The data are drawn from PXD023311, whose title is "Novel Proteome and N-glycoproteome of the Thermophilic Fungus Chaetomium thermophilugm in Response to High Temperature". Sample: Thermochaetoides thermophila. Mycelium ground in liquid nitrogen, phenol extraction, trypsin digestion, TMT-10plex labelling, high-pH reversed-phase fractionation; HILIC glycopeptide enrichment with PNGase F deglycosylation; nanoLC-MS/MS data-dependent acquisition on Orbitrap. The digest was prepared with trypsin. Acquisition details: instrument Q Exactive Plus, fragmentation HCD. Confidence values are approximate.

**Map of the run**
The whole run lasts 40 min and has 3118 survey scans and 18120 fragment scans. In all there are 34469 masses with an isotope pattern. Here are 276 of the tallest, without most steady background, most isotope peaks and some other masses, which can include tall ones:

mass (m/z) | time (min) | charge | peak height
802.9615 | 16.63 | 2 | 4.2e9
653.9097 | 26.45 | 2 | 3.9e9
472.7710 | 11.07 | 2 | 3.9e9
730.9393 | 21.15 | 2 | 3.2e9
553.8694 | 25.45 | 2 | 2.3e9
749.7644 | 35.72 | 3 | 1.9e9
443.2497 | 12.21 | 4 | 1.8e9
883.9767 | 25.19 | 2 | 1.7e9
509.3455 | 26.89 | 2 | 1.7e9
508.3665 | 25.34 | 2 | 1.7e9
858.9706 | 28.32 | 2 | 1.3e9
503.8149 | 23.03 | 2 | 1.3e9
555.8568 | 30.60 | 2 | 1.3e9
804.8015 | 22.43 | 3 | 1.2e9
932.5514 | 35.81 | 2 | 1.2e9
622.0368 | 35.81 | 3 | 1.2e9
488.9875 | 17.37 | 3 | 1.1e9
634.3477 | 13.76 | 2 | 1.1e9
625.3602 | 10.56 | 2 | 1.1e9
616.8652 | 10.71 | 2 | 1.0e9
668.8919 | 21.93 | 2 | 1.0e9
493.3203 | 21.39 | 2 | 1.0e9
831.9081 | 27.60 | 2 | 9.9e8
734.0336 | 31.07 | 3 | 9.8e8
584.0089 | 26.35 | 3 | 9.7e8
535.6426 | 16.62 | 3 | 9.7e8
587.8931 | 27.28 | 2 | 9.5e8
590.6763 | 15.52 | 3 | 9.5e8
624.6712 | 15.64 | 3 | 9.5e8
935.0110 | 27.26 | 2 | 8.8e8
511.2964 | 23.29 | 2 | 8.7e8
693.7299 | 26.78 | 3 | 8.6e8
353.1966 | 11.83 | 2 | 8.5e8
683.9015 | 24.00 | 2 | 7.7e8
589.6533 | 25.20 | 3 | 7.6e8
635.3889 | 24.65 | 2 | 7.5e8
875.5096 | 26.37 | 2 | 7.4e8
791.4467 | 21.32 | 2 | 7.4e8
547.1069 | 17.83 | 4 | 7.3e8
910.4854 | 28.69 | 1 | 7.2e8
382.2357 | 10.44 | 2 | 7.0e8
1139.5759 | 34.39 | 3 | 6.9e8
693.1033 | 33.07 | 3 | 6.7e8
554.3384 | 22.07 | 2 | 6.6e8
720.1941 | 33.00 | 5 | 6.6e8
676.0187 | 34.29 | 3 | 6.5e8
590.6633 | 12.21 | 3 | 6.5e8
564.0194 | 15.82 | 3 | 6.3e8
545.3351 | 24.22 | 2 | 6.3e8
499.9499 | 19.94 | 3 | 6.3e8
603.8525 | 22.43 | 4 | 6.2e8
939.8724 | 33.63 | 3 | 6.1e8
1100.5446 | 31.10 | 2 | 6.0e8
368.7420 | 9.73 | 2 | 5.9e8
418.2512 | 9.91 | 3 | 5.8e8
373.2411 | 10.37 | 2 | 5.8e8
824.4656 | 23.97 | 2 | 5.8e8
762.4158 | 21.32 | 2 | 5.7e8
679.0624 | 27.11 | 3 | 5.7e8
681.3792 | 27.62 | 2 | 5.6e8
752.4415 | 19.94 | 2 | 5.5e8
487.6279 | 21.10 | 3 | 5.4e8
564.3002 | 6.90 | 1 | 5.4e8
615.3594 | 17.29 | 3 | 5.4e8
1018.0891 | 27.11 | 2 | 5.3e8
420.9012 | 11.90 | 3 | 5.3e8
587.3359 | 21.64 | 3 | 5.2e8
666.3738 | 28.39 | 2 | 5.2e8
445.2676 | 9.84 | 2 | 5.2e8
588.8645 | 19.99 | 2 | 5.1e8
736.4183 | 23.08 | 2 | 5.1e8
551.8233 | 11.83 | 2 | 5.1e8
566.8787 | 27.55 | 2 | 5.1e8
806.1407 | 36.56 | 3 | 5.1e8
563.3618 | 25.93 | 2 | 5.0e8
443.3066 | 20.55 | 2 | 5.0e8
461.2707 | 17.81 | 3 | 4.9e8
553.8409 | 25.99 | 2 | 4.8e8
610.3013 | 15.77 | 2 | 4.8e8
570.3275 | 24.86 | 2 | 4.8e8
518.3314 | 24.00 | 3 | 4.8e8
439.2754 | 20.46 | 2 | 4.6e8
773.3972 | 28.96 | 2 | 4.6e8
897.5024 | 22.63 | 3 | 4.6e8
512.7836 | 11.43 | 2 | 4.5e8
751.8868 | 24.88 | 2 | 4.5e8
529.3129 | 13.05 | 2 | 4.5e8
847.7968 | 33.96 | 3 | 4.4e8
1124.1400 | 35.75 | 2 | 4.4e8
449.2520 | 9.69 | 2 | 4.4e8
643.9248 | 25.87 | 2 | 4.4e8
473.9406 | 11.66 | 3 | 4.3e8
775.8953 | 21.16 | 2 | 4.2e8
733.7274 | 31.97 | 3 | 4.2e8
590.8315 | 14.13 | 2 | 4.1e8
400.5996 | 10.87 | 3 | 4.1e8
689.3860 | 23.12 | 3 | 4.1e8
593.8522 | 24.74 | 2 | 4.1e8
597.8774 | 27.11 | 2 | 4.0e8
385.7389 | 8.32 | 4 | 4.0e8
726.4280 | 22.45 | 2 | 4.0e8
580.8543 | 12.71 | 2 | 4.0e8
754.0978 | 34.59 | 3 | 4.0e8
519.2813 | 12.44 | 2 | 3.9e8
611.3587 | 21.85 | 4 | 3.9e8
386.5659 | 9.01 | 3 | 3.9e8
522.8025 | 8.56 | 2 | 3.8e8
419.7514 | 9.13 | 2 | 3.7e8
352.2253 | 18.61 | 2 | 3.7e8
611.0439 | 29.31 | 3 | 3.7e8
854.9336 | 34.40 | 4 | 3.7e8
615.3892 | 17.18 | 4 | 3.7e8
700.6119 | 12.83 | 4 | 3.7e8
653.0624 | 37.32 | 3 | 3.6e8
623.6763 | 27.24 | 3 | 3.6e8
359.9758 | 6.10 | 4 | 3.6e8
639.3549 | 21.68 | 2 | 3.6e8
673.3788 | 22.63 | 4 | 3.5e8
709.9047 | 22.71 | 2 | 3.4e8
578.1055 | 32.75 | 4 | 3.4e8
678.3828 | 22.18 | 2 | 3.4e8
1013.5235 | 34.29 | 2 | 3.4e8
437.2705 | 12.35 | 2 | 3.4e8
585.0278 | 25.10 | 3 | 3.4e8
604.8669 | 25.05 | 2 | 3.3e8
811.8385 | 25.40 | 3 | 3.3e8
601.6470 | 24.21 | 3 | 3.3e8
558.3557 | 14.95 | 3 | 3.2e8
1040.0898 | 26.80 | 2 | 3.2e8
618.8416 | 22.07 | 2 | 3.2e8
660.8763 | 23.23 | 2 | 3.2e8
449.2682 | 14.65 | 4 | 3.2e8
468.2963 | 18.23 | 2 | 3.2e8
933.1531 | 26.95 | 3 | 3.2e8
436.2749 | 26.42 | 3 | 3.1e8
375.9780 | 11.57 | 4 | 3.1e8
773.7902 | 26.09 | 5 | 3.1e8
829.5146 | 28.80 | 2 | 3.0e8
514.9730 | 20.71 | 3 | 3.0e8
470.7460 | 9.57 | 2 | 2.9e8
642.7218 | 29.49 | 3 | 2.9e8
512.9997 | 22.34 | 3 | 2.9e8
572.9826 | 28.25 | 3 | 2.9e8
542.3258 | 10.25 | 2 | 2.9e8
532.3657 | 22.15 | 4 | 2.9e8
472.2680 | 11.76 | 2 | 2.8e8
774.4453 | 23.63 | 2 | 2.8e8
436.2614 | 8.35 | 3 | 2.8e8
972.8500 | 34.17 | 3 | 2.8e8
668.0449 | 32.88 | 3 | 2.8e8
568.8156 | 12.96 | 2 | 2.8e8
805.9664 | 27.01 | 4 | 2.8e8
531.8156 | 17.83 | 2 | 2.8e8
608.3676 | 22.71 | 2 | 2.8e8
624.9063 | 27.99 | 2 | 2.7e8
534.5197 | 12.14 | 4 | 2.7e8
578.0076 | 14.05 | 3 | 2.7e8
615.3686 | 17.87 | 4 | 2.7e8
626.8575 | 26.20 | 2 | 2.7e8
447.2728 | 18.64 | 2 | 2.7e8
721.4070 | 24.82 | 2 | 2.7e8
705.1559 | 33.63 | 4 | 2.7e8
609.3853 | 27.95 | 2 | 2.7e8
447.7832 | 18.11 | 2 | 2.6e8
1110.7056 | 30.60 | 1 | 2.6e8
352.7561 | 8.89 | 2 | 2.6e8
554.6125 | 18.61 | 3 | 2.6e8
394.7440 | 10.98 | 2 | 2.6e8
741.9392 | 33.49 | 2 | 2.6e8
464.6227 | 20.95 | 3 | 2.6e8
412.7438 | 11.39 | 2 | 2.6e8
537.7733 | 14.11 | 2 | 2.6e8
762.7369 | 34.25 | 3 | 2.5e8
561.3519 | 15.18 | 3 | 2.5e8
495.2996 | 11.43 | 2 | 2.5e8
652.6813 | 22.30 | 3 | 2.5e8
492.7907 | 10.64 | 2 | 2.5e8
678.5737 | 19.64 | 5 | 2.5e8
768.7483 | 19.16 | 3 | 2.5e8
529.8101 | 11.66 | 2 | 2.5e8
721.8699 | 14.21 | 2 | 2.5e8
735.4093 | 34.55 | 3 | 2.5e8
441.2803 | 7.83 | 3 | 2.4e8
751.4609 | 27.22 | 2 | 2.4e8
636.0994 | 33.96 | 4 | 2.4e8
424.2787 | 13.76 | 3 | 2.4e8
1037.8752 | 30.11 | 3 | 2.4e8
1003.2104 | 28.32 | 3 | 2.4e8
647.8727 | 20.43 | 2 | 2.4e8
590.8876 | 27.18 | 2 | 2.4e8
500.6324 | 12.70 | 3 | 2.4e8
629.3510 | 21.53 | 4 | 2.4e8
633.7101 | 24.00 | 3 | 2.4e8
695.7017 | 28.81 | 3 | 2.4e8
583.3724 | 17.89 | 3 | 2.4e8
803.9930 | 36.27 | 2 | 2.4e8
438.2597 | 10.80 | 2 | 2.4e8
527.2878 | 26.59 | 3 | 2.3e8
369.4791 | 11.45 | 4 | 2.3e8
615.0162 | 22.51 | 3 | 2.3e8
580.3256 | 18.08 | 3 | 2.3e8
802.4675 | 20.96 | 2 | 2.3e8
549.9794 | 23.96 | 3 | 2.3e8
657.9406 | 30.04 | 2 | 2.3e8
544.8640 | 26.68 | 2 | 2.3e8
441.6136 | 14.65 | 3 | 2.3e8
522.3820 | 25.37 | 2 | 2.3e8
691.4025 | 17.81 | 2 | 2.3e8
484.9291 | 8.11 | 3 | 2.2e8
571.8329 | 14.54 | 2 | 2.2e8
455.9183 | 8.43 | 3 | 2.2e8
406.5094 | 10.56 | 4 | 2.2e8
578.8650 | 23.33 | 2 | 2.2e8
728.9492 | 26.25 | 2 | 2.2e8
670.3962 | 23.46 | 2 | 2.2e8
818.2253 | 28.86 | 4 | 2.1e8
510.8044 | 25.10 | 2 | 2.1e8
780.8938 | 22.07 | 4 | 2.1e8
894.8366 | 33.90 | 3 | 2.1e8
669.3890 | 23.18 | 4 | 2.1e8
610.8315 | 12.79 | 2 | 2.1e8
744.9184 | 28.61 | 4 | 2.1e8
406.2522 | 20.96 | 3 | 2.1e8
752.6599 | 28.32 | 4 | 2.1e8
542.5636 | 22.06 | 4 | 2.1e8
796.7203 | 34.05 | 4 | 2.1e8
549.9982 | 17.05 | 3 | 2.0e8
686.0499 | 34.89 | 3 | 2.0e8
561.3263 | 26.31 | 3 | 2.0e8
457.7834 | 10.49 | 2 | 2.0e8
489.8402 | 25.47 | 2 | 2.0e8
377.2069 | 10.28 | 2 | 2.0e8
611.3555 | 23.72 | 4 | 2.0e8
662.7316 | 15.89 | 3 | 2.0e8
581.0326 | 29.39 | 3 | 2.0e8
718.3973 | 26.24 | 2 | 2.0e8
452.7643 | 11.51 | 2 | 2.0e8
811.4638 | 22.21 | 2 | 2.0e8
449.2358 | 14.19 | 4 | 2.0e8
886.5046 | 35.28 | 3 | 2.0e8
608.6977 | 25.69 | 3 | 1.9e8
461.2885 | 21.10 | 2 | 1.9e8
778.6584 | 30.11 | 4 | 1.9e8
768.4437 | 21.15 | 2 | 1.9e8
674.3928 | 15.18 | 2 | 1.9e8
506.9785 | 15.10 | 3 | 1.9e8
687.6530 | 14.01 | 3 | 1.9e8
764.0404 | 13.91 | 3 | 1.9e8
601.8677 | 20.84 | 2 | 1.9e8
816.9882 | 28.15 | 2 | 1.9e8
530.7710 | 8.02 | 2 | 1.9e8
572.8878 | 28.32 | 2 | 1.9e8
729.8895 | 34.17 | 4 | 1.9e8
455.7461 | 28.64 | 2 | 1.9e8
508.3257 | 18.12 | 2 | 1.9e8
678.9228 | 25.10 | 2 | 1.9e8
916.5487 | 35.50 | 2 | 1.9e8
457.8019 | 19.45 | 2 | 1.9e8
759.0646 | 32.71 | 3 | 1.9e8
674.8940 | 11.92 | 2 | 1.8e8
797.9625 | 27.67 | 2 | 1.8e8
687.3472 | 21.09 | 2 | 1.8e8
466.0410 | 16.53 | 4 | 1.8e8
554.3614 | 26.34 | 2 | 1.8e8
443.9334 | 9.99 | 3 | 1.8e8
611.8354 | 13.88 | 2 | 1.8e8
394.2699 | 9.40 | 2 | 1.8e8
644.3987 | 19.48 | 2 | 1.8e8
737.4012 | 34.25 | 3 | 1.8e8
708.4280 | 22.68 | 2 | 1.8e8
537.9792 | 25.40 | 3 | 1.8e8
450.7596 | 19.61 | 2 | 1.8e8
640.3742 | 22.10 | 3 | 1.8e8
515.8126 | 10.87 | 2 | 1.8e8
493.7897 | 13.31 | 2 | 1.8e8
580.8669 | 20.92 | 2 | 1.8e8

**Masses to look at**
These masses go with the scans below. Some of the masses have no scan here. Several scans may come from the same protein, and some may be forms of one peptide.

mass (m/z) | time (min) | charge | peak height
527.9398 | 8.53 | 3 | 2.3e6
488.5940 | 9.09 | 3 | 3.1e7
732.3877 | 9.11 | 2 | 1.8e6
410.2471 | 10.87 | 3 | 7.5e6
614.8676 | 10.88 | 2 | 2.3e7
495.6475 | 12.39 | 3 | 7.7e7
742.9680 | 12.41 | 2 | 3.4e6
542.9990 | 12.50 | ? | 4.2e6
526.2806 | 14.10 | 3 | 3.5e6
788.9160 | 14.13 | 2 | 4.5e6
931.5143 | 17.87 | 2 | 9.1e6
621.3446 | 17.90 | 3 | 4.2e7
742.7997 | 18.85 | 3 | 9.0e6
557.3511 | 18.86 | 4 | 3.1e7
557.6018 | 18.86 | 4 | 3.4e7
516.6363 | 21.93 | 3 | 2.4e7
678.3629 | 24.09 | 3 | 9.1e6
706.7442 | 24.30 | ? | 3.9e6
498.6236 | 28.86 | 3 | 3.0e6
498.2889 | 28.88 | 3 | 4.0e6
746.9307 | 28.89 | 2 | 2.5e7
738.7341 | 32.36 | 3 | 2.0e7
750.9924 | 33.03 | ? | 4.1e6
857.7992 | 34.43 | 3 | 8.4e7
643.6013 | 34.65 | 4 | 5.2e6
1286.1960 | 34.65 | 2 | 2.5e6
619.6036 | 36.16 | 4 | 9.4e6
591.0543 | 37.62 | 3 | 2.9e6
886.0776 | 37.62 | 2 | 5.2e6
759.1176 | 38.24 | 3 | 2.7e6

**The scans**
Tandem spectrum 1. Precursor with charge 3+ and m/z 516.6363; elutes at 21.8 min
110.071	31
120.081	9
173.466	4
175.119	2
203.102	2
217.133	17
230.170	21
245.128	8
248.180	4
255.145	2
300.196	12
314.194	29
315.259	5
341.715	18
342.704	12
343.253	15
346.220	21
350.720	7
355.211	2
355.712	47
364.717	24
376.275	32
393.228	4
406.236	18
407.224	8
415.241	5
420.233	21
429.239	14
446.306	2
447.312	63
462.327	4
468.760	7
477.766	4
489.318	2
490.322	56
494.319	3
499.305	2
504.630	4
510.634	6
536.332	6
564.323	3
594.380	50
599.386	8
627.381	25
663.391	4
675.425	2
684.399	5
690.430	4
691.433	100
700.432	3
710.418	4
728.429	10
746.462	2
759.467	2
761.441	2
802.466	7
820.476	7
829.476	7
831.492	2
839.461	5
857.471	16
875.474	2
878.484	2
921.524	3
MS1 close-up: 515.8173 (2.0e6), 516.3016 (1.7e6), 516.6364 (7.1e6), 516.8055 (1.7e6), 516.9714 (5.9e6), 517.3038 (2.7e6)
Peak labels:
691.433 → y4
447.312 → y2
490.322 → b2
594.380 → y3
355.712 → b4-H2O++
376.275 → y1
110.071 → immonium H
314.194 → b3++
627.381 → b3
364.717 → b4++
346.220 → y4++
230.170 → tag ion
420.233 → b5-H2O++
217.133 → int PF-CO
857.471 → b5
343.253 → b1
429.239 → b5++
728.429 → b4
120.081 → immonium F
599.386 → a3
245.128 → int PF
468.760 → b6-H2O++
820.476 → y5
829.476 → a5
802.466 → y5-H2O
510.634 → precursor-H2O+++
315.259 → a1
839.461 → b5-H2O
462.327 → a2
477.766 → b6++
710.418 → b4-H2O
921.524 → y6
700.432 → a4
Shortlist: {"(tmt)-IFHTEPFAK(tmt)": "firm, 99%"}
Protein: Putative autophagy protein (CTHT_0002060, G0RZ84, Chaetomium thermophilum)

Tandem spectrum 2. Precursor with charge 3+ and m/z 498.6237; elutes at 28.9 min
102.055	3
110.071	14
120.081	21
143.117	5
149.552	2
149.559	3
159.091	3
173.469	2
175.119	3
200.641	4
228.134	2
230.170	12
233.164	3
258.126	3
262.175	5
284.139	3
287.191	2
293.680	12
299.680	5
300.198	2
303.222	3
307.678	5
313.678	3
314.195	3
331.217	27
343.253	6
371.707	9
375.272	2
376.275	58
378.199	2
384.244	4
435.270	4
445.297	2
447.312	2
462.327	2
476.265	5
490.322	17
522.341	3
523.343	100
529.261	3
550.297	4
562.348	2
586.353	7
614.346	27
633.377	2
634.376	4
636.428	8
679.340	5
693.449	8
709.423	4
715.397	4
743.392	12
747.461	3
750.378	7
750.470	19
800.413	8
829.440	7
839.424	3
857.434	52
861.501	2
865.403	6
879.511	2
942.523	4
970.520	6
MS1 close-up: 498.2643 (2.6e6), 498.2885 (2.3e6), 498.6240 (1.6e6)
Peak labels:
523.343 → y2
376.275 → y1
857.434 → b6
331.217 → b1
614.346 → b3
120.081 → immonium F
750.470 → y5
743.392 → b4
230.170 → tag ion
800.413 → b5
636.428 → y3
693.449 → y4
586.353 → a3
829.440 → a6
970.520 → b7
262.175 → y2++
942.523 → a7
715.397 → a4
159.091 → immonium W
839.424 → b6-H2O
102.055 → immonium E
303.222 → a1
284.139 → int PW
228.134 → int GGL
879.511 → y6
861.501 → y6-H2O
Shortlist: {"(tmt)-TPWEGGLFK(tmt) picked at isotope +1": "firm, 99%"}
Protein: SUMO-conjugating enzyme UBC9 (CTHT_0063140, G0SEB3, Chaetomium thermophilum)

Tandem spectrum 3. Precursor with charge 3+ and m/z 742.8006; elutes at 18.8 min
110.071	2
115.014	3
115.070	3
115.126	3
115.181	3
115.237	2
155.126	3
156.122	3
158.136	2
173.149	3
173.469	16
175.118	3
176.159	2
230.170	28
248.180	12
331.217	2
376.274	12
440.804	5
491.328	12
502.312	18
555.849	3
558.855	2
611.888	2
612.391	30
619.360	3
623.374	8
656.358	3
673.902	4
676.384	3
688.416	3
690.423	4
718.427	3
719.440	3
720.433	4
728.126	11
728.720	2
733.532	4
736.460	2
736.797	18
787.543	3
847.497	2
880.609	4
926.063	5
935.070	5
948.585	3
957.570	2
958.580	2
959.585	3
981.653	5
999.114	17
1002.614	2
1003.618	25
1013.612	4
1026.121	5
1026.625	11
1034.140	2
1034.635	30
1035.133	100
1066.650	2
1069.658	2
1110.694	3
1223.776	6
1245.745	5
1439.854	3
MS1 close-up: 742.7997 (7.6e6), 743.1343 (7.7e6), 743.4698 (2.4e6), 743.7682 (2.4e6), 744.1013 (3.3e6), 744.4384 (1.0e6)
Peak labels:
612.391 → y6++
230.170 → tag ion
1003.618 → b5
736.797 → precursor-H2O+++
502.312 → b5++
376.274 → y1
491.328 → y4++
623.374 → b7++
1223.776 → y6
926.063 → b10++
981.653 → y4
1245.745 → b7
440.804 → y3++
673.902 → b8++
733.532 → y2
880.609 → y3
720.433 → y8++
1110.694 → y5
948.585 → y10++
1439.854 → y8
555.849 → y5++
787.543 → b3
558.855 → b6++
331.217 → b1
Shortlist: {"(tmt)-TK(tmt)VTDIETFK(tmt)K(tmt)": "firm, 99%"}
Protein: Elongation factor Tu (CTHT_0065730, G0SGB5, Chaetomium thermophilum)

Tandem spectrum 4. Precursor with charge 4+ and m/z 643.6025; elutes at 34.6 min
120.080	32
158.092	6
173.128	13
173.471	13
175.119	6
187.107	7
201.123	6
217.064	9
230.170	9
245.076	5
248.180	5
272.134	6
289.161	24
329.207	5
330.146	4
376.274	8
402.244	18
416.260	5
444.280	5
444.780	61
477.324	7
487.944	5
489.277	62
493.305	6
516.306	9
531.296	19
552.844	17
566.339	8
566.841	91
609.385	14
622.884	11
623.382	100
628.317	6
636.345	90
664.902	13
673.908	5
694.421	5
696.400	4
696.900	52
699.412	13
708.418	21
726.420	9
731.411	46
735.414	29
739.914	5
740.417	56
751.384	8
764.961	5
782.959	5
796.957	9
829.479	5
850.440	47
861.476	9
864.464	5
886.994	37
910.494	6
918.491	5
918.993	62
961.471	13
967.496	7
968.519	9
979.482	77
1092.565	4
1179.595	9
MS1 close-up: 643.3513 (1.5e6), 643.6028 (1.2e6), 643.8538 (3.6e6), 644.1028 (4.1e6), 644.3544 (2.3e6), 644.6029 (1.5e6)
Peak labels:
623.382 → b7++
566.841 → b6++
636.345 → y6
979.482 → y9
489.277 → y5
918.993 → b12++
444.780 → b4++
740.417 → b9++
696.900 → b8++
850.440 → y8
731.411 → b9-H2O++
120.080 → immonium F
735.414 → y7
289.161 → y3
531.296 → b3
402.244 → y4
961.471 → y9-H2O
173.128 → int SI-CO
1179.595 → y11
968.519 → b13++
230.170 → tag ion
861.476 → b11++
796.957 → b10++
175.119 → y1
493.305 → b5++
201.123 → int SI
272.134 → y3-NH3
158.092 → y1-NH3
245.076 → int ED
1092.565 → y10
Shortlist: {"(tmt)-SVDK(tmt)PFLM(ox)SIEDVFSIGGR": "firm, 99%"}
Protein: Elongation factor Tu (CTHT_0065730, G0SGB5, Chaetomium thermophilum)

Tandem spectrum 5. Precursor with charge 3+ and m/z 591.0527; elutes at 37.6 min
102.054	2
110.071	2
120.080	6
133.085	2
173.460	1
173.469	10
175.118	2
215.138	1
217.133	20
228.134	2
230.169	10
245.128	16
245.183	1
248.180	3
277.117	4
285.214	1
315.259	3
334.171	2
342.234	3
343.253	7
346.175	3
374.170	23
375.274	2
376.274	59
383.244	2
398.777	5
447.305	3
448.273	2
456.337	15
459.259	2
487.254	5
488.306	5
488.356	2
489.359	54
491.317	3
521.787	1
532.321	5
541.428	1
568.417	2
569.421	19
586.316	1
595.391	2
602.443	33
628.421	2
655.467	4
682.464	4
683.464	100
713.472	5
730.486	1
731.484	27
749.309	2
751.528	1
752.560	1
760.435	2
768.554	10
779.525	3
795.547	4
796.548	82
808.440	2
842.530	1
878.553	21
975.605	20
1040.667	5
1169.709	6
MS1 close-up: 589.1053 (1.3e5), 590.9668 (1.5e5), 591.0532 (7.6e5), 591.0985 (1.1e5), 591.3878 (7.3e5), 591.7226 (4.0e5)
Peak labels:
683.464 → b4
796.548 → b5
376.274 → y1
489.359 → y2
602.443 → y3
731.484 → y4
374.170 → int PFE
878.553 → y5
217.133 → int PF-CO
975.605 → y6
569.421 → b3
245.128 → int PF
456.337 → b2
230.169 → tag ion
768.554 → a5
343.253 → b1
1169.709 → b8
120.080 → immonium F
713.472 → y4-H2O
1040.667 → b7
488.306 → y6++
487.254 → int LPFE
277.117 → int FE
655.467 → a4
315.259 → a1
779.525 → b5-NH3
102.054 → immonium E
228.134 → int LN
541.428 → a3
245.183 → y2++
Shortlist: {"(tmt)-ILLNLPFELLK(tmt)": "firm, 99%"}
Protein: F-box domain-containing protein (CTHT_0046600, G0S9P2, Chaetomium thermophilum)

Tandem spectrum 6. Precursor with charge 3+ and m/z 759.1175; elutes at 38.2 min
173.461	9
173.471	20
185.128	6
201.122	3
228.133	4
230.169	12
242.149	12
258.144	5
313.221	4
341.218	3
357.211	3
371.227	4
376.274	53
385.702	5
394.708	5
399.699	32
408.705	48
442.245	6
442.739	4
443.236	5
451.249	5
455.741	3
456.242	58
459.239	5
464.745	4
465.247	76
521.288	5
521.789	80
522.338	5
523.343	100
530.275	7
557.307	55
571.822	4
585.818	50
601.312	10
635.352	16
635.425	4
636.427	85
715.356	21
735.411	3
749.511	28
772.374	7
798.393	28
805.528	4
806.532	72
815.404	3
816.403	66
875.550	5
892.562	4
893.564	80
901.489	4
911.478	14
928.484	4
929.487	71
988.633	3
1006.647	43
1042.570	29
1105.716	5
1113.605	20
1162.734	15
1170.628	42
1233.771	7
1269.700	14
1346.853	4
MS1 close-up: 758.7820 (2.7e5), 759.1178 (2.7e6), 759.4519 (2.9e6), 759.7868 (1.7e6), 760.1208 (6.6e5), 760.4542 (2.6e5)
Peak labels:
523.343 → y2
636.427 → y3
893.564 → y6
806.532 → y5
929.487 → b7
816.403 → b6
376.274 → y1
1006.647 → y7
1170.628 → b10
1042.570 → b8
749.511 → y4
798.393 → b6-H2O
715.356 → b5
1113.605 → b9
1162.734 → y9
911.478 → b7-H2O
1269.700 → b11
242.149 → int LAG
230.169 → tag ion
601.312 → b4
530.275 → b3
1233.771 → y10
185.128 → int LA
1105.716 → y8
875.550 → y6-H2O
258.144 → int LSG
459.239 → b2
371.227 → int LSGI
901.489 → a7
228.133 → int AGV
1346.853 → y11
201.122 → int LS
341.218 → int LAGV
988.633 → y7-H2O
357.211 → int GVLS
Shortlist: {"(tmt)-NDAANTILAGVLSGIIFK(tmt)": "firm, 99%"}
Protein: Mitochondrial import inner membrane translocase subunit tim23 (CTHT_0024480, G0S5E1, Chaetomium thermophilum)

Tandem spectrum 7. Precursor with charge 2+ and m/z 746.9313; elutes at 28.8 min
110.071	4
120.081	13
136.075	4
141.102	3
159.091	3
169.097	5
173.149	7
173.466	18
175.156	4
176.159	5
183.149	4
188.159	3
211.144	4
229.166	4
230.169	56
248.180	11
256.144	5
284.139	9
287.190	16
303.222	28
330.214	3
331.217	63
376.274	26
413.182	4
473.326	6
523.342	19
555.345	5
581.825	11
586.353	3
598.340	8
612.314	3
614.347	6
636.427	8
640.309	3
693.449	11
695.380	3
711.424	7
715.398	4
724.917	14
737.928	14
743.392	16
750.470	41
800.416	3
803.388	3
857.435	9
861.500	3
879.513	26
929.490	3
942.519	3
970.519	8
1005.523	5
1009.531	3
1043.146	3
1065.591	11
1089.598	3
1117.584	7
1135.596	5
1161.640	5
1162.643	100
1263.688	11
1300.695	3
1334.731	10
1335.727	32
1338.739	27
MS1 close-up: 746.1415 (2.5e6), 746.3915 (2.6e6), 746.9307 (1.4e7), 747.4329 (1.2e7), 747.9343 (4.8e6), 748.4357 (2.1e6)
Peak labels:
1162.643 → y8
331.217 → b1
230.169 → tag ion
750.470 → y5
303.222 → a1
376.274 → y1
879.513 → y6
523.342 → y2
743.392 → b4
737.928 → precursor-H2O++
120.081 → immonium F
1065.591 → y7
581.825 → y8++
693.449 → y4
284.139 → int PW
857.435 → b6
970.519 → b7
636.427 → y3
1117.584 → b8
614.347 → b3
256.144 → int PW-CO
413.182 → int PWE
715.398 → a4
942.519 → a7
586.353 → a3
800.416 → b5
1089.598 → a8
861.500 → y6-H2O
159.091 → immonium W
640.309 → int PWEGGL
Shortlist: {"(tmt)-TPWEGGLFK(tmt)": "firm, 99%"}
Protein: SUMO-conjugating enzyme UBC9 (CTHT_0063140, G0SEB3, Chaetomium thermophilum)

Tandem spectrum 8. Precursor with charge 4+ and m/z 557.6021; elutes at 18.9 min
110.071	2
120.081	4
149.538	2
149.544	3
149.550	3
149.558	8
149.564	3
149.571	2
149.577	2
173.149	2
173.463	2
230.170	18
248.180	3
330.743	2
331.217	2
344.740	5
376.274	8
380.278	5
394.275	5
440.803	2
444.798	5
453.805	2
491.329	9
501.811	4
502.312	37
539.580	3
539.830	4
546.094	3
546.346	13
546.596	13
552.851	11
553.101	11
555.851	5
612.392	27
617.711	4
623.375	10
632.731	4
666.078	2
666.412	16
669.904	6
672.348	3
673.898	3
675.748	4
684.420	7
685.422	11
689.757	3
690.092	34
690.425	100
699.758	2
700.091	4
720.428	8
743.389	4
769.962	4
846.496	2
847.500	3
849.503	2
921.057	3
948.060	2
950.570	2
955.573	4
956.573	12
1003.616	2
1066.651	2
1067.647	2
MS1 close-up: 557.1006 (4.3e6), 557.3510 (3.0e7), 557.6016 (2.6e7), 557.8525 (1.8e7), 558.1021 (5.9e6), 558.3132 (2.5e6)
Peak labels:
502.312 → b5++
612.392 → y6++
230.170 → tag ion
552.851 → precursor-H2O++++
553.101 → precursor-H2O++++ iso1
623.375 → b7++
491.329 → y4++
720.428 → y8++
376.274 → y1
669.904 → y7++
394.275 → b3++
344.740 → b2++
444.798 → b4++
555.851 → y5++
120.081 → immonium F
769.962 → y9++
632.731 → y10+++
617.711 → b10+++
673.898 → b8++
440.803 → y3++
1003.616 → b5
331.217 → b1
Shortlist: {"(tmt)-TK(tmt)VTDIETFK(tmt)K(tmt) picked at isotope +1": "firm, 99%"}
Protein: Elongation factor Tu (CTHT_0065730, G0SGB5, Chaetomium thermophilum)

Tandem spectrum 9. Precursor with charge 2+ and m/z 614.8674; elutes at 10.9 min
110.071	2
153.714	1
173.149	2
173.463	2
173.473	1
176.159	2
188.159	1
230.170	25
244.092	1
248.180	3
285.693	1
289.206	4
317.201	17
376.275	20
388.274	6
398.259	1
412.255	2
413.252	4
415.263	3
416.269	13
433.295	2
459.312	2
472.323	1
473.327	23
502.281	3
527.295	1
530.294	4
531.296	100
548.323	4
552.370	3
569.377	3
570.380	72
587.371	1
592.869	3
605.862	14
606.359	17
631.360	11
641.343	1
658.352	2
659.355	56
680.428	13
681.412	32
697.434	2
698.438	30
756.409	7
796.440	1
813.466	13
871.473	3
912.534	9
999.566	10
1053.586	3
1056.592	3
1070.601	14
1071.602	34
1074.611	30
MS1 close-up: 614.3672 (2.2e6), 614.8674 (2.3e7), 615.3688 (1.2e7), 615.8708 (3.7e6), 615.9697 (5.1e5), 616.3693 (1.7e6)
Peak labels:
531.296 → b3
570.380 → y3
659.355 → b4
681.412 → y4-NH3
698.438 → y4
230.170 → tag ion
473.327 → y2
376.275 → y1
317.201 → b1
606.359 → precursor-NH3++
605.862 → precursor-H2O++
416.269 → b2
680.428 → y4-H2O
813.466 → y5
631.360 → a4
912.534 → y6
756.409 → b5
388.274 → a2
289.206 → a1
552.370 → y3-H2O
796.440 → y5-NH3
641.343 → b4-H2O
244.092 → int DQ
398.259 → b2-H2O
Shortlist: {"(tmt)-SVDQPPK(tmt)": "firm, 99%"}
Protein: Mitochondrial import inner membrane translocase subunit tim23 (CTHT_0024480, G0S5E1, Chaetomium thermophilum)

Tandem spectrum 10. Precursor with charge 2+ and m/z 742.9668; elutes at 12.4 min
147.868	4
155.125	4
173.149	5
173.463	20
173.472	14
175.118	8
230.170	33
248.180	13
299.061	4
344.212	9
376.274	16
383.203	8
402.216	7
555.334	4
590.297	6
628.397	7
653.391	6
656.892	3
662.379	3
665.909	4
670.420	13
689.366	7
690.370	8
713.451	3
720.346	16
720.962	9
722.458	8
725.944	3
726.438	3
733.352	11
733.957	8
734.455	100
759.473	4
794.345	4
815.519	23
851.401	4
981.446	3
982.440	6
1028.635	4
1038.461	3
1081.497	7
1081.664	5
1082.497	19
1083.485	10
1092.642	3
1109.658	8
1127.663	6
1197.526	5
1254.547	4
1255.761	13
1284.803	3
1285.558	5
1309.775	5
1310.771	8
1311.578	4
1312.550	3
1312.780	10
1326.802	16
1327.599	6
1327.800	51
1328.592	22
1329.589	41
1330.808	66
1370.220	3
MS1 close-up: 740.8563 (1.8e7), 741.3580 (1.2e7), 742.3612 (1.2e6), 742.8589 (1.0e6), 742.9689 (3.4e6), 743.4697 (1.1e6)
Peak labels:
734.455 → precursor-NH3++
230.170 → tag ion
815.519 → y5
376.274 → y1
670.420 → b4
344.212 → b1
733.957 → precursor-H2O++
1109.658 → b8
653.391 → b4-NH3
1081.664 → a8
555.334 → b8++
1028.635 → y7
Shortlist: {"(tmt)-NLGRPTQIK(tmt)": "good, 95%"}
Protein: L-type lectin-like domain-containing protein (CTHT_0024750, G0S5M0, Chaetomium thermophilum)

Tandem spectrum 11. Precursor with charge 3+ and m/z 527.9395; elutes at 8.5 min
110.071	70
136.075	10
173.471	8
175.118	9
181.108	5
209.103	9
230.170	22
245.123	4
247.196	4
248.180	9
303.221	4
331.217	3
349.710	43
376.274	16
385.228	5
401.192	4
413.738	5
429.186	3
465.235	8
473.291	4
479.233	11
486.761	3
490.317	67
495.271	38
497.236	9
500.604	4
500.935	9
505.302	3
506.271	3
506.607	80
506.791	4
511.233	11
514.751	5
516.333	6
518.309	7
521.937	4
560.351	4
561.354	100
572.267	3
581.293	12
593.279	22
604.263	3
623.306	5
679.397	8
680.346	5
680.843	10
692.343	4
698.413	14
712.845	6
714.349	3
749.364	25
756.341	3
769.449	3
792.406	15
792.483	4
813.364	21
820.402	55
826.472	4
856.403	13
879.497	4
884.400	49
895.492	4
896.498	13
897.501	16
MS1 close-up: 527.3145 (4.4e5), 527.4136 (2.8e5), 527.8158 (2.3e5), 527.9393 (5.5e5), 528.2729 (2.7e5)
Peak labels:
561.354 → y3
506.607 → precursor-CH4SO+++
110.071 → immonium H
490.317 → y2
820.402 → b6-CH4SO
884.400 → b6
349.710 → y4++
495.271 → y7++
749.364 → b5-CH4SO
230.170 → tag ion
593.279 → b3
813.364 → b5
376.274 → y1
698.413 → y4
856.403 → a6
511.233 → b7++
136.075 → immonium Y
209.103 → int AH
413.738 → y6++
181.108 → int AH-CO
385.228 → y5++
473.291 → y2-NH3
303.221 → a1
521.937 → precursor-H2O+++
826.472 → y6
692.343 → b4-CH4SO
486.761 → y7-NH3++
756.341 → b4
429.186 → int YGAH
769.449 → y5
331.217 → b1
Shortlist: {"(tmt)-TM(ox)DYGAHANK(tmt)": "firm, 99%"}
Protein: COP9 signalosome complex subunit 5 (CTHT_0026970, G0S6V1, Chaetomium thermophilum)

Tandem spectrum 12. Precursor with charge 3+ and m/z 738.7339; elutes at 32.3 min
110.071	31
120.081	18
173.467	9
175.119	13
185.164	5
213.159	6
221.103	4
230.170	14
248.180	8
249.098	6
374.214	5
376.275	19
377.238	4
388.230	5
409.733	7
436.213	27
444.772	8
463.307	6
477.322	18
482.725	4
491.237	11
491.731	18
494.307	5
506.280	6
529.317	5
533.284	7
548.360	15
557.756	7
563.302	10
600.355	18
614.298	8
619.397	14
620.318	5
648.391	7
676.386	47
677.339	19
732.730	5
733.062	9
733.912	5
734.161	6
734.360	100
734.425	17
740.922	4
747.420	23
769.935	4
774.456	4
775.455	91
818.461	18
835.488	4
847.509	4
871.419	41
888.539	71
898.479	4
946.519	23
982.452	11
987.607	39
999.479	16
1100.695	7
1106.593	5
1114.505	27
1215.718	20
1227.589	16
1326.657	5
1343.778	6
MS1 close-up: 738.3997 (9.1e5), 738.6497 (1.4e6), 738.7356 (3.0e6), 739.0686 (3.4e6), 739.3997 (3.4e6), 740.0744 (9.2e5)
Peak labels:
734.360 → y8
775.455 → b5
888.539 → b6
676.386 → b4
871.419 → y9
987.607 → b7
110.071 → immonium H
436.213 → y9++
1114.505 → y11
1215.718 → b9
677.339 → y7
120.081 → immonium F
491.731 → y10-NH3++
1227.589 → y12
999.479 → y10
230.170 → tag ion
175.119 → y1
982.452 → y10-NH3
491.237 → y10-H2O++
563.302 → b3
733.062 → precursor-NH3+++
614.298 → y12++
1100.695 → b8
557.756 → y11++
533.284 → y5
648.391 → a4
506.280 → b2
1343.778 → b10
213.159 → int LV
185.164 → int LV-CO
620.318 → y6
1326.657 → y13
732.730 → precursor-H2O+++
740.922 → b11++
898.479 → b16++
377.238 → b1
Shortlist: {"(tmt)-FEGLVLVIDQHGGSGGMLR": "firm, 99%"}
Protein: L-type lectin-like domain-containing protein (CTHT_0024750, G0S5M0, Chaetomium thermophilum)

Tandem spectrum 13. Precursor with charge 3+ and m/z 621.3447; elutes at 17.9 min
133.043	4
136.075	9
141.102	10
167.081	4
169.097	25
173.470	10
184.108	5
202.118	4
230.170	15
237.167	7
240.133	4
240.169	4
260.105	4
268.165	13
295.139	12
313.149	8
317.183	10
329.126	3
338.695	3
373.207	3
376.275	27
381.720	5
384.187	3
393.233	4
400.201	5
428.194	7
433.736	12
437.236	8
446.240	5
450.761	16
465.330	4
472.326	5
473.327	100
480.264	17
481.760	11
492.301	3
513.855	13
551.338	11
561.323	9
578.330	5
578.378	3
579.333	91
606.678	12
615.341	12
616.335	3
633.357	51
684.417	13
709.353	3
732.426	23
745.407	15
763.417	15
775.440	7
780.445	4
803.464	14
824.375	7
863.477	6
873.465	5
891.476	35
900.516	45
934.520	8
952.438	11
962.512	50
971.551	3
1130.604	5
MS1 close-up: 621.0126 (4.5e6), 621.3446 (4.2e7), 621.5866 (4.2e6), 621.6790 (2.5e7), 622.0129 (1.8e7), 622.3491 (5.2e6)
Peak labels:
473.327 → y2
579.333 → b3
633.357 → y3
962.512 → b7
900.516 → y6
891.476 → b6
376.275 → y1
169.097 → int AP
732.426 → y4
480.264 → b2
450.761 → y6++
763.417 → b5
745.407 → b5-H2O
230.170 → tag ion
803.464 → y5
268.165 → int PAV
295.139 → int PSQ-H2O
615.341 → precursor-H2O+++
551.338 → a3
141.102 → int AP-CO
317.183 → y3++
136.075 → immonium Y
561.323 → b3-H2O
313.149 → int PSQ
934.520 → a7
428.194 → int PAVC(cam)
237.167 → y2++
863.477 → a6
873.465 → b6-H2O
1130.604 → b9
133.043 → immonium C(cam)
393.233 → b1
240.133 → int APA
260.105 → int VC(cam)
971.551 → y7
384.187 → int PSQA
616.335 → y3-NH3
Shortlist: {"(tmt)-YSVPSQAPAVC(cam)PK(tmt)": "firm, 99%"}
Protein: Uncharacterized protein (CTHT_0034390, G0S669, Chaetomium thermophilum)

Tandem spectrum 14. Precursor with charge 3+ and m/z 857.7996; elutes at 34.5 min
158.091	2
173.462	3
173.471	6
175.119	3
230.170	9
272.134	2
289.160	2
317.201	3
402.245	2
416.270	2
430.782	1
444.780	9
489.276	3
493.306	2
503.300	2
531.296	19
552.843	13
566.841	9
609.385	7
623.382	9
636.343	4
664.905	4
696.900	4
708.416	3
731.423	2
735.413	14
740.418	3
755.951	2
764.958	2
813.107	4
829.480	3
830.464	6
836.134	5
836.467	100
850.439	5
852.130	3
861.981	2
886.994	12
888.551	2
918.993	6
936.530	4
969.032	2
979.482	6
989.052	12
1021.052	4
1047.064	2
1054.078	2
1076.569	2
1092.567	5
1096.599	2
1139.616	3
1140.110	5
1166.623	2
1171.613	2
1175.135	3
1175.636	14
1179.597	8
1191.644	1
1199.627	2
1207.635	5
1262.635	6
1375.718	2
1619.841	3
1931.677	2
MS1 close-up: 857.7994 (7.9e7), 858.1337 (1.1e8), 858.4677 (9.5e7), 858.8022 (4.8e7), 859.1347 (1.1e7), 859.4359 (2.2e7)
Same neutral mass as scan 4, in a different charge state and at about the same time. Shared peaks include scan 4's y4, y5, y6, y7, y8, y9, y10 and y11.
Peak labels:
836.467 → precursor-CH4SO+++
531.296 → b3
735.413 → y7
989.052 → y16-CH4SO++
230.170 → tag ion
566.841 → b6++
444.780 → b4++
623.382 → b7++
1179.597 → y11
979.482 → y9
918.993 → b12++
1262.635 → y12-CH4SO
1092.567 → y10
850.439 → y8
1021.052 → y16++
696.900 → b8++
636.343 → y6
852.130 → precursor-NH3+++
740.418 → b9++
1619.841 → y15-CH4SO
175.119 → y1
489.276 → y5
317.201 → b1
1375.718 → y13-CH4SO
888.551 → b4
272.134 → y3-NH3
416.270 → b2
493.306 → b5++
158.091 → y1-NH3
289.160 → y3
503.300 → a3
402.245 → y4
1076.569 → b15-H2O++
Shortlist: {"(tmt)-SVDK(tmt)PFLM(ox)SIEDVFSIGGR": "firm, 99%"}
Protein: Elongation factor Tu (CTHT_0065730, G0SGB5, Chaetomium thermophilum)

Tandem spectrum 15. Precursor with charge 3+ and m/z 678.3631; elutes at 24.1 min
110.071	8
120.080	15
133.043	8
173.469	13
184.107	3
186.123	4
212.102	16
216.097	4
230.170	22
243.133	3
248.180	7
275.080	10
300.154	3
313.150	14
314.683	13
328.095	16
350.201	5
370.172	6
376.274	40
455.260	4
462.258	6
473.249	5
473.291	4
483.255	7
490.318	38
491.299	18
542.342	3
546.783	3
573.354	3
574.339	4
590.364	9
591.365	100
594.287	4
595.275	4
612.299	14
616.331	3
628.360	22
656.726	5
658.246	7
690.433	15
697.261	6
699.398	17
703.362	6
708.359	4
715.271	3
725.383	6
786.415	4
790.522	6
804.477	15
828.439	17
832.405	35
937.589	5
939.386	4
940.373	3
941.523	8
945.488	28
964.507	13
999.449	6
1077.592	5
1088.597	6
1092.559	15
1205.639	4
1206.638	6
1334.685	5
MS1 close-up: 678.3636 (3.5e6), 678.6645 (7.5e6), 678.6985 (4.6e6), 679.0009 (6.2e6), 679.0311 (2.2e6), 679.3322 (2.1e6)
Peak labels:
376.274 → y1
832.405 → b6
945.488 → b7
230.170 → tag ion
628.360 → y3
491.299 → y2
699.398 → y4
828.439 → y5
120.080 → immonium F
1092.559 → b8
314.683 → y3++
110.071 → immonium H
941.523 → y6
462.258 → b2
1206.638 → b9 iso1
703.362 → b5
1088.597 → y7
350.201 → y4++
1334.685 → b10
1205.639 → b9
473.291 → y2-H2O
786.415 → y12++
616.331 → b4
Shortlist: {"(tmt)-TMPGSEIFLEAHDK(tmt)": "firm, 99%"}
Protein: F-box domain-containing protein (CTHT_0046600, G0S9P2, Chaetomium thermophilum)

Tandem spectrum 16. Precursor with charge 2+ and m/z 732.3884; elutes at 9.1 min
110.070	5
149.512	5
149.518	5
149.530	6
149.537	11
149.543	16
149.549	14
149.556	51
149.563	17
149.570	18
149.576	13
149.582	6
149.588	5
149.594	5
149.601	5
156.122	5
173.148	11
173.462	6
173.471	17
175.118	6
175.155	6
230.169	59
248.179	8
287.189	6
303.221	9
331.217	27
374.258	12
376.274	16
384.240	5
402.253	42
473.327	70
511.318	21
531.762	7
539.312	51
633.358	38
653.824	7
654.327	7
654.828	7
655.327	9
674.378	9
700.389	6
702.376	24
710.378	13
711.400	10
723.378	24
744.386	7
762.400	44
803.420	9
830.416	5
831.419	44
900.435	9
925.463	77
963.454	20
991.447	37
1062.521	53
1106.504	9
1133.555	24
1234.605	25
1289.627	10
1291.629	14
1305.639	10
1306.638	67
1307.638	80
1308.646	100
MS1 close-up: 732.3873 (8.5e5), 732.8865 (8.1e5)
Peak labels:
925.463 → y5
473.327 → y2
230.169 → tag ion
1062.521 → y6
539.312 → b3
831.419 → b5
762.400 → y4
402.253 → b2
633.358 → y3
991.447 → b6
331.217 → b1
702.376 → b4
1133.555 → y7
723.378 → precursor-H2O++
511.318 → a3
963.454 → a6
376.274 → y1
374.258 → a2
803.420 → a5
303.221 → a1
674.378 → a4
531.762 → y6++
744.386 → y4-H2O
384.240 → b2-H2O
110.070 → immonium H
Shortlist: {"(tmt)-TAHYEC(cam)PK(tmt)": "firm, 99%"}
Protein: Uncharacterized protein (CTHT_0034390, G0S669, Chaetomium thermophilum)

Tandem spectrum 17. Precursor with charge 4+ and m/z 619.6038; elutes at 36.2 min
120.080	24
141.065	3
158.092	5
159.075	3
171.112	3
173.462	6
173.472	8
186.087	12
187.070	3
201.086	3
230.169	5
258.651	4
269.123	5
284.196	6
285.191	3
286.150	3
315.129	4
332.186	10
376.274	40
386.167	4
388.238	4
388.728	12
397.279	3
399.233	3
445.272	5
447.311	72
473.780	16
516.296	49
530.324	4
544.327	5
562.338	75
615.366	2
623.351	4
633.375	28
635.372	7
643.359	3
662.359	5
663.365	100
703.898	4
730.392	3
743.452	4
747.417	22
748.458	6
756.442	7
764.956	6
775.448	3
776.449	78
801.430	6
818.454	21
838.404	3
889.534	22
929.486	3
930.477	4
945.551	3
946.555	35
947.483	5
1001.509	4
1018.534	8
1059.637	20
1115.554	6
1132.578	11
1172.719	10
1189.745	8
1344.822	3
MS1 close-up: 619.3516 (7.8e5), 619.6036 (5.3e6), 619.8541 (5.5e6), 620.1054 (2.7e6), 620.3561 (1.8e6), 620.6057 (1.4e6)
Peak labels: -
Shortlist: unassigned

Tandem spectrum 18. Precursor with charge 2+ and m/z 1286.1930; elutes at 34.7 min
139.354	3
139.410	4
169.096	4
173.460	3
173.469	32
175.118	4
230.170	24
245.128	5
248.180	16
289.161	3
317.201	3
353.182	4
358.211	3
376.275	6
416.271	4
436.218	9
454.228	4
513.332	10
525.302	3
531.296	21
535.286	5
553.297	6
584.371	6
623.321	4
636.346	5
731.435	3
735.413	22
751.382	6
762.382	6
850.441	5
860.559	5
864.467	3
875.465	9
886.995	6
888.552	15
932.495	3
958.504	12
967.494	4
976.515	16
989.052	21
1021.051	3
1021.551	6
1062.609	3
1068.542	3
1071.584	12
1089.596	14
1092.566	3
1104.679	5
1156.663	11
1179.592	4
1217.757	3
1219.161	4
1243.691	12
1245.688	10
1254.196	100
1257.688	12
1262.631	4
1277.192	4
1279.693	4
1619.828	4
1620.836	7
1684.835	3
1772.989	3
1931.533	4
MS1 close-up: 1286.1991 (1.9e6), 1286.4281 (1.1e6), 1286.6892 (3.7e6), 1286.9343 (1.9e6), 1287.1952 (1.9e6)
The same neutral mass as scan 14, in a different charge state and at about the same time. Shared peaks include that scan's y1, y3, y6, y7, y8, y10, y11 and y16++.
Peak labels:
1254.196 → precursor-CH4SO++
230.170 → tag ion
735.413 → y7
531.296 → b3
989.052 → y16-CH4SO++
888.552 → b4
1620.836 → y15-CH4SO iso1
1021.551 → y16++ iso1
860.559 → a4
636.346 → y6
850.441 → y8
1262.631 → y12-CH4SO
1179.592 → y11
175.118 → y1
1619.828 → y15-CH4SO
1277.192 → precursor-H2O++
416.271 → b2
317.201 → b1
1772.989 → b12-CH4SO
1021.051 → y16++
289.161 → y3
1092.566 → y10
Shortlist: {"(tmt)-SVDK(tmt)PFLM(ox)SIEDVFSIGGR": "firm, 99%"}
Protein: Elongation factor Tu (CTHT_0065730, G0SGB5, Chaetomium thermophilum)
Looks chimeric with: (tmt)-TYEQLFC(cam)FWTPEIGNNPAR [z=2] - b3 623.321, b4 751.382, b5 864.467, y9 967.494, y10 1068.542

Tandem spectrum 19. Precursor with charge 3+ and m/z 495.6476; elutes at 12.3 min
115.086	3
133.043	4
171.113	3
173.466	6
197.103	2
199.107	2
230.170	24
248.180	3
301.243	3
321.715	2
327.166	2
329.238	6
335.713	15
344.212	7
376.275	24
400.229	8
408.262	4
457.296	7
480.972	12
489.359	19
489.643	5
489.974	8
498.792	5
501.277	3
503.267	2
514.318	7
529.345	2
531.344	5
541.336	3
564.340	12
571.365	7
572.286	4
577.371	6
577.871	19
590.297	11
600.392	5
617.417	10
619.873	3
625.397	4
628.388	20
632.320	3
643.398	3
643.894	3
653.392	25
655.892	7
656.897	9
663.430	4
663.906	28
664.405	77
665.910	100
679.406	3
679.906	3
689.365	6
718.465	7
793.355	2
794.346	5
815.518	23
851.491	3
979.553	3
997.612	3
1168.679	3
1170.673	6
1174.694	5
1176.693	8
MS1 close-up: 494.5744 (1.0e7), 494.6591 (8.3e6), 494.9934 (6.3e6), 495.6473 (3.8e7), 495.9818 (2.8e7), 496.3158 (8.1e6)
The same neutral mass as scan 10, in a different charge state and at about the same time. Shared peaks include scan 10's b1, y1 and y5.
Peak labels:
653.392 → b4-NH3
230.170 → tag ion
376.275 → y1
815.518 → y5
489.359 → y2
335.713 → b4++
617.417 → y3
489.974 → precursor-NH3+++
457.296 → b2
344.212 → b1
718.465 → y4
514.318 → b3
571.365 → y8++
600.392 → y3-NH3
498.792 → b7++
489.643 → precursor-H2O+++
408.262 → y5++
851.491 → b6-NH3
979.553 → b7-NH3
327.166 → int PTQ
Shortlist: {"(tmt)-NLGRPTQIK(tmt)": "firm, 99%"}
Protein: L-type lectin-like domain-containing protein (CTHT_0024750, G0S5M0, Chaetomium thermophilum)
Looks chimeric with: (tmt)-GDTSVC(cam)MTPAGR [z=3] - y4 400.229, y5 501.277, b3 503.267, b4 590.297, y6 632.320, b5 689.365

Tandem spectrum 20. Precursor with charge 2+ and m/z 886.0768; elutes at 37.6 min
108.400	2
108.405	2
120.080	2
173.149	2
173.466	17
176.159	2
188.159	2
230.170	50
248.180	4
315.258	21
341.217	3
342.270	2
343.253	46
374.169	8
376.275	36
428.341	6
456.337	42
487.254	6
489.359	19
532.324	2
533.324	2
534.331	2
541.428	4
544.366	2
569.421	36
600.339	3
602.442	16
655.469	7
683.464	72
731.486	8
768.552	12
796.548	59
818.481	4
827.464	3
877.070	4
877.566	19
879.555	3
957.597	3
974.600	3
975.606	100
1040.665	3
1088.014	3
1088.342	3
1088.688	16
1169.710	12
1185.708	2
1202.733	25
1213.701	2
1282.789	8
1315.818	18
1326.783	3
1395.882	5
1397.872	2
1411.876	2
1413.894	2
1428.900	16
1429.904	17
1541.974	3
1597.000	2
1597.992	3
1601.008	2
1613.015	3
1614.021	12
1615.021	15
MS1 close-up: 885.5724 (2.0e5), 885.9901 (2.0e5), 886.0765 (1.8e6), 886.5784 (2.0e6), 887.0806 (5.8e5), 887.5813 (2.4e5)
The same neutral mass as scan 5, in a different charge state and at about the same time. The peaks in common include scan 5's b5, b7, b8, y1, y2, y3, y4 and y6.
Peak labels:
975.606 → y6
683.464 → b4
796.548 → b5
230.170 → tag ion
343.253 → b1
456.337 → b2
376.275 → y1
569.421 → b3
1202.733 → y8
315.258 → a1
489.359 → y2
877.566 → precursor-NH3++
1315.818 → y9
1429.904 → y10 iso1
602.442 → y3
1088.688 → y7
1428.900 → y10
768.552 → a5
1169.710 → b8
731.486 → y4
1282.789 → b9
374.169 → int PFE
655.469 → a4
428.341 → a2
487.254 → int LPFE
1395.882 → b10
541.428 → a3
877.070 → precursor-H2O++
341.217 → int LLN
600.339 → int PFELL
1040.665 → b7
957.597 → y6-H2O
120.080 → immonium F
1185.708 → y8-NH3
1411.876 → y10-NH3
Shortlist: {"(tmt)-ILLNLPFELLK(tmt)": "firm, 99%"}
Protein: F-box domain-containing protein (CTHT_0046600, G0S9P2, Chaetomium thermophilum)

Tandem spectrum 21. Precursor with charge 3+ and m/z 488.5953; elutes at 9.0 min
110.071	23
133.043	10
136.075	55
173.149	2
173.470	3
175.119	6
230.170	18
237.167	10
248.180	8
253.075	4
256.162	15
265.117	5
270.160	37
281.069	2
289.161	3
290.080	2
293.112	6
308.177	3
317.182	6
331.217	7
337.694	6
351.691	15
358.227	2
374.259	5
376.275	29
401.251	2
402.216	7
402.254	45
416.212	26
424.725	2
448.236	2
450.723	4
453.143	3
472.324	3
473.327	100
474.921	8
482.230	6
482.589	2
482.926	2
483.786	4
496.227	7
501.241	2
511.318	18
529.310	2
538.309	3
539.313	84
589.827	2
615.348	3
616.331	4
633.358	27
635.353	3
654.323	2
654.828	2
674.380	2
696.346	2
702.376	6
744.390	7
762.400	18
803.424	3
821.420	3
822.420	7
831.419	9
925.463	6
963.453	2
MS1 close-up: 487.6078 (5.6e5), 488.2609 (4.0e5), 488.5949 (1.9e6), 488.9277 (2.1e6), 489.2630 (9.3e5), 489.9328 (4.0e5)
Same neutral mass as scan 16, in a different charge state and at about the same time. The peaks in common include that scan's b3, b4, b5, y1, y2, y3, y4 and y5.
Peak labels:
473.327 → y2
539.313 → b3
136.075 → immonium Y
402.254 → b2
270.160 → b3++
376.275 → y1
633.358 → y3
416.212 → b5++
110.071 → immonium H
511.318 → a3
230.170 → tag ion
762.400 → y4
351.691 → b4++
133.043 → immonium C(cam)
237.167 → y2++
831.419 → b5
496.227 → b6++
744.390 → y4-H2O
331.217 → b1
702.376 → b4
317.182 → y3++
925.463 → y5
293.112 → int YE
374.259 → a2
265.117 → int YE-CO
616.331 → y3-NH3
803.424 → a5
615.348 → y3-H2O
453.143 → int YEC(cam)
674.380 → a4
290.080 → int EC(cam)
482.926 → precursor-H2O+++ iso1
482.589 → precursor-H2O+++
Shortlist: {"(tmt)-TAHYEC(cam)PK(tmt)": "firm, 99%"}
Protein: Uncharacterized protein (CTHT_0034390, G0S669, Chaetomium thermophilum)

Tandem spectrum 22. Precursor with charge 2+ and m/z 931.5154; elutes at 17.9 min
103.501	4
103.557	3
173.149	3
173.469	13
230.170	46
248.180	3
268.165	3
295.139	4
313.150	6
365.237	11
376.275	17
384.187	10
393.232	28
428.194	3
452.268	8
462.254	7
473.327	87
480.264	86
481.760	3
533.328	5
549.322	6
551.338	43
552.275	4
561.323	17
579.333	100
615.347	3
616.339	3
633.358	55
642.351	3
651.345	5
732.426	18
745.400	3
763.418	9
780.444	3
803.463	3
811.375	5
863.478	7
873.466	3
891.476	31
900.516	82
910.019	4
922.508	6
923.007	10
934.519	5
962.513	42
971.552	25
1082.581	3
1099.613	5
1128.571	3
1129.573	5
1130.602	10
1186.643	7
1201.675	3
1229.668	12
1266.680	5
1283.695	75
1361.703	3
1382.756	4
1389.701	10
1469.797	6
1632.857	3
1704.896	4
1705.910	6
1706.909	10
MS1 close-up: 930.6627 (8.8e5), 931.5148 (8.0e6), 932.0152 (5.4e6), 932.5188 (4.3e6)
Same neutral mass as scan 13, at another charge and at about the same time. Recurring here: that scan's b9, y1, y2, y3, y4, y5, y6 and y7.
Peak labels:
579.333 → b3
473.327 → y2
480.264 → b2
900.516 → y6
1283.695 → y10
633.358 → y3
230.170 → tag ion
551.338 → a3
962.513 → b7
891.476 → b6
393.232 → b1
971.552 → y7
732.426 → y4
561.323 → b3-H2O
376.275 → y1
1229.668 → b10
365.237 → a1
384.187 → int PSQA
1130.602 → b9
1389.701 → b11
923.007 → precursor-NH3++
763.418 → b5
452.268 → a2
1186.643 → y9
863.478 → a6
462.254 → b2-H2O
922.508 → precursor-H2O++
1469.797 → y12
313.150 → int PSQ
1099.613 → y8
934.519 → a7
1266.680 → y10-NH3
552.275 → int PSQAPA
1382.756 → y11
295.139 → int PSQ-H2O
803.463 → y5
873.466 → b6-H2O
1201.675 → a10
642.351 → y10++
615.347 → y3-H2O
745.400 → b5-H2O
428.194 → int PAVC(cam)
268.165 → int PAV
1082.581 → y8-NH3
1361.703 → a11
Shortlist: {"(tmt)-YSVPSQAPAVC(cam)PK(tmt)": "firm, 99%"}
Protein: Uncharacterized protein (CTHT_0034390, G0S669, Chaetomium thermophilum)

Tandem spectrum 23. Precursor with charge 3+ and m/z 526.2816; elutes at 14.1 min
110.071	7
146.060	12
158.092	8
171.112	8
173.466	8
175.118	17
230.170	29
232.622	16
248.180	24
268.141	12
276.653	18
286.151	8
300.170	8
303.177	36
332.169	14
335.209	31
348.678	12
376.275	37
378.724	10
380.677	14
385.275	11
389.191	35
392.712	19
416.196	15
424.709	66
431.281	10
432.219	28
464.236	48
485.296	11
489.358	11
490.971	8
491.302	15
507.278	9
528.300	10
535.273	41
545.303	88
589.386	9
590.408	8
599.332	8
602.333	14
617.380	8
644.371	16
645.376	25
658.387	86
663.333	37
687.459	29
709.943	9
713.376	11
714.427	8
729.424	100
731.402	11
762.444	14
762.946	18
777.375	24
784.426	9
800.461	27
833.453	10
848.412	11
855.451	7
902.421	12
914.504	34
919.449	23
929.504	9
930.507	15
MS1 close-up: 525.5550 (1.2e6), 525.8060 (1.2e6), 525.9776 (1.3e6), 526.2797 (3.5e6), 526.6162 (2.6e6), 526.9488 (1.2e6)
Peak labels:
729.424 → y6
545.303 → y4
658.387 → y5
464.236 → b2
535.273 → b3
663.333 → b4
303.177 → y2
914.504 → y8
230.170 → tag ion
432.219 → y3
800.461 → y7
777.375 → b5
919.449 → b7
175.118 → y1
902.421 → b7-NH3
848.412 → b6
713.376 → b5-CH4SO
507.278 → a3
599.332 → b4-CH4SO
286.151 → y2-NH3
158.092 → y1-NH3
855.451 → b7-CH4SO
Shortlist: {"(tmt)-SM(ox)AQNAAILEQR": "firm, 99%"}
Protein: L-type lectin-like domain-containing protein (CTHT_0024750, G0S5M0, Chaetomium thermophilum)

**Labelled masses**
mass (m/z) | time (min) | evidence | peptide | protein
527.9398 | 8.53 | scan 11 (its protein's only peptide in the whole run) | (tmt)-TM(ox)DYGAHANK(tmt) | COP9 signalosome complex subunit 5 (G0S6V1) (rests on one peptide)
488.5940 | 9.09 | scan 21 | (tmt)-TAHYEC(cam)PK(tmt) | Uncharacterized protein (G0S669)
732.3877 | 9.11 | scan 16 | (tmt)-TAHYEC(cam)PK(tmt) | Uncharacterized protein (G0S669)
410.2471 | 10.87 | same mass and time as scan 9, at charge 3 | (tmt)-SVDQPPK(tmt) | Mitochondrial import inner membrane translocase subunit tim23 (G0S5E1)
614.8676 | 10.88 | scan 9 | (tmt)-SVDQPPK(tmt) | Mitochondrial import inner membrane translocase subunit tim23 (G0S5E1)
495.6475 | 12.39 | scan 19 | (tmt)-NLGRPTQIK(tmt) | L-type lectin-like domain-containing protein (G0S5M0)
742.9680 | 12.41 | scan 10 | (tmt)-NLGRPTQIK(tmt) | L-type lectin-like domain-containing protein (G0S5M0)
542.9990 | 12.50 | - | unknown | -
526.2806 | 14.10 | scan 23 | (tmt)-SM(ox)AQNAAILEQR | L-type lectin-like domain-containing protein (G0S5M0)
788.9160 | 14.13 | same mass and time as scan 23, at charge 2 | (tmt)-SM(ox)AQNAAILEQR | L-type lectin-like domain-containing protein (G0S5M0)
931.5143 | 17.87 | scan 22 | (tmt)-YSVPSQAPAVC(cam)PK(tmt) | Uncharacterized protein (G0S669)
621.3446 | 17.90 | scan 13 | (tmt)-YSVPSQAPAVC(cam)PK(tmt) | Uncharacterized protein (G0S669)
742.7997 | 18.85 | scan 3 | (tmt)-TK(tmt)VTDIETFK(tmt)K(tmt) | Elongation factor Tu (G0SGB5)
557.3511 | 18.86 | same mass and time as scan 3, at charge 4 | (tmt)-TK(tmt)VTDIETFK(tmt)K(tmt) | Elongation factor Tu (G0SGB5)
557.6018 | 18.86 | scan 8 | (tmt)-TK(tmt)VTDIETFK(tmt)K(tmt) picked at isotope +1 | Elongation factor Tu (G0SGB5)
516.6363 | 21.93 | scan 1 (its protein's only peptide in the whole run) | (tmt)-IFHTEPFAK(tmt) | Putative autophagy protein (G0RZ84) (rests on one peptide)
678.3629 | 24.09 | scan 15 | (tmt)-TMPGSEIFLEAHDK(tmt) | F-box domain-containing protein (G0S9P2)
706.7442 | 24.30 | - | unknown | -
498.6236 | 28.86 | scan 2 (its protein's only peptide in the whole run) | (tmt)-TPWEGGLFK(tmt) picked at isotope +1 | SUMO-conjugating enzyme UBC9 (G0SEB3) (rests on one peptide)
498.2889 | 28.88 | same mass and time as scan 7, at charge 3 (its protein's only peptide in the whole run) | (tmt)-TPWEGGLFK(tmt) | SUMO-conjugating enzyme UBC9 (G0SEB3) (rests on one peptide)
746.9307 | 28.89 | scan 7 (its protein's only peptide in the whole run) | (tmt)-TPWEGGLFK(tmt) | SUMO-conjugating enzyme UBC9 (G0SEB3) (rests on one peptide)
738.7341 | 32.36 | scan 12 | (tmt)-FEGLVLVIDQHGGSGGMLR | L-type lectin-like domain-containing protein (G0S5M0)
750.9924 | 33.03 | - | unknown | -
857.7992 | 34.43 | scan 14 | (tmt)-SVDK(tmt)PFLM(ox)SIEDVFSIGGR | Elongation factor Tu (G0SGB5)
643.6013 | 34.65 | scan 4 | (tmt)-SVDK(tmt)PFLM(ox)SIEDVFSIGGR | Elongation factor Tu (G0SGB5)
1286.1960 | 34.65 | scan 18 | (tmt)-SVDK(tmt)PFLM(ox)SIEDVFSIGGR | Elongation factor Tu (G0SGB5)
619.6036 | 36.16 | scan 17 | unknown | -
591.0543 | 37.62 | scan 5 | (tmt)-ILLNLPFELLK(tmt) | F-box domain-containing protein (G0S9P2)
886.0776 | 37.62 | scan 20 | (tmt)-ILLNLPFELLK(tmt) | F-box domain-containing protein (G0S9P2)
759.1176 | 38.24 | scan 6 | (tmt)-NDAANTILAGVLSGIIFK(tmt) | Mitochondrial import inner membrane translocase subunit tim23 (G0S5E1)

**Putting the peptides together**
- Scans 3, 4, 8, 14 and 18: 2 peptides of Elongation factor Tu (CTHT_0065730, G0SGB5, Chaetomium thermophilum). These scans cover residues 250-268 and 299-309 of its 444 residues.
- Scans 5, 15 and 20: 2 peptides of F-box domain-containing protein (CTHT_0046600, G0S9P2, Chaetomium thermophilum). These scans cover residues 380-393 and 604-614 of its 716 residues.
- Scans 6 and 9: 2 peptides of Mitochondrial import inner membrane translocase subunit tim23 (CTHT_0024480, G0S5E1, Chaetomium thermophilum). These scans cover residues 132-138 and 180-197 of its 239 residues.
- Scans 10, 12, 19 and 23: 3 peptides of L-type lectin-like domain-containing protein (CTHT_0024750, G0S5M0, Chaetomium thermophilum). These scans cover residues 127-145, 175-183 and 328-339 of its 453 residues.
- Scans 13, 16, 21 and 22: 2 peptides of Uncharacterized protein (CTHT_0034390, G0S669, Chaetomium thermophilum). These scans cover residues 256-263 and 268-280 of its 318 residues.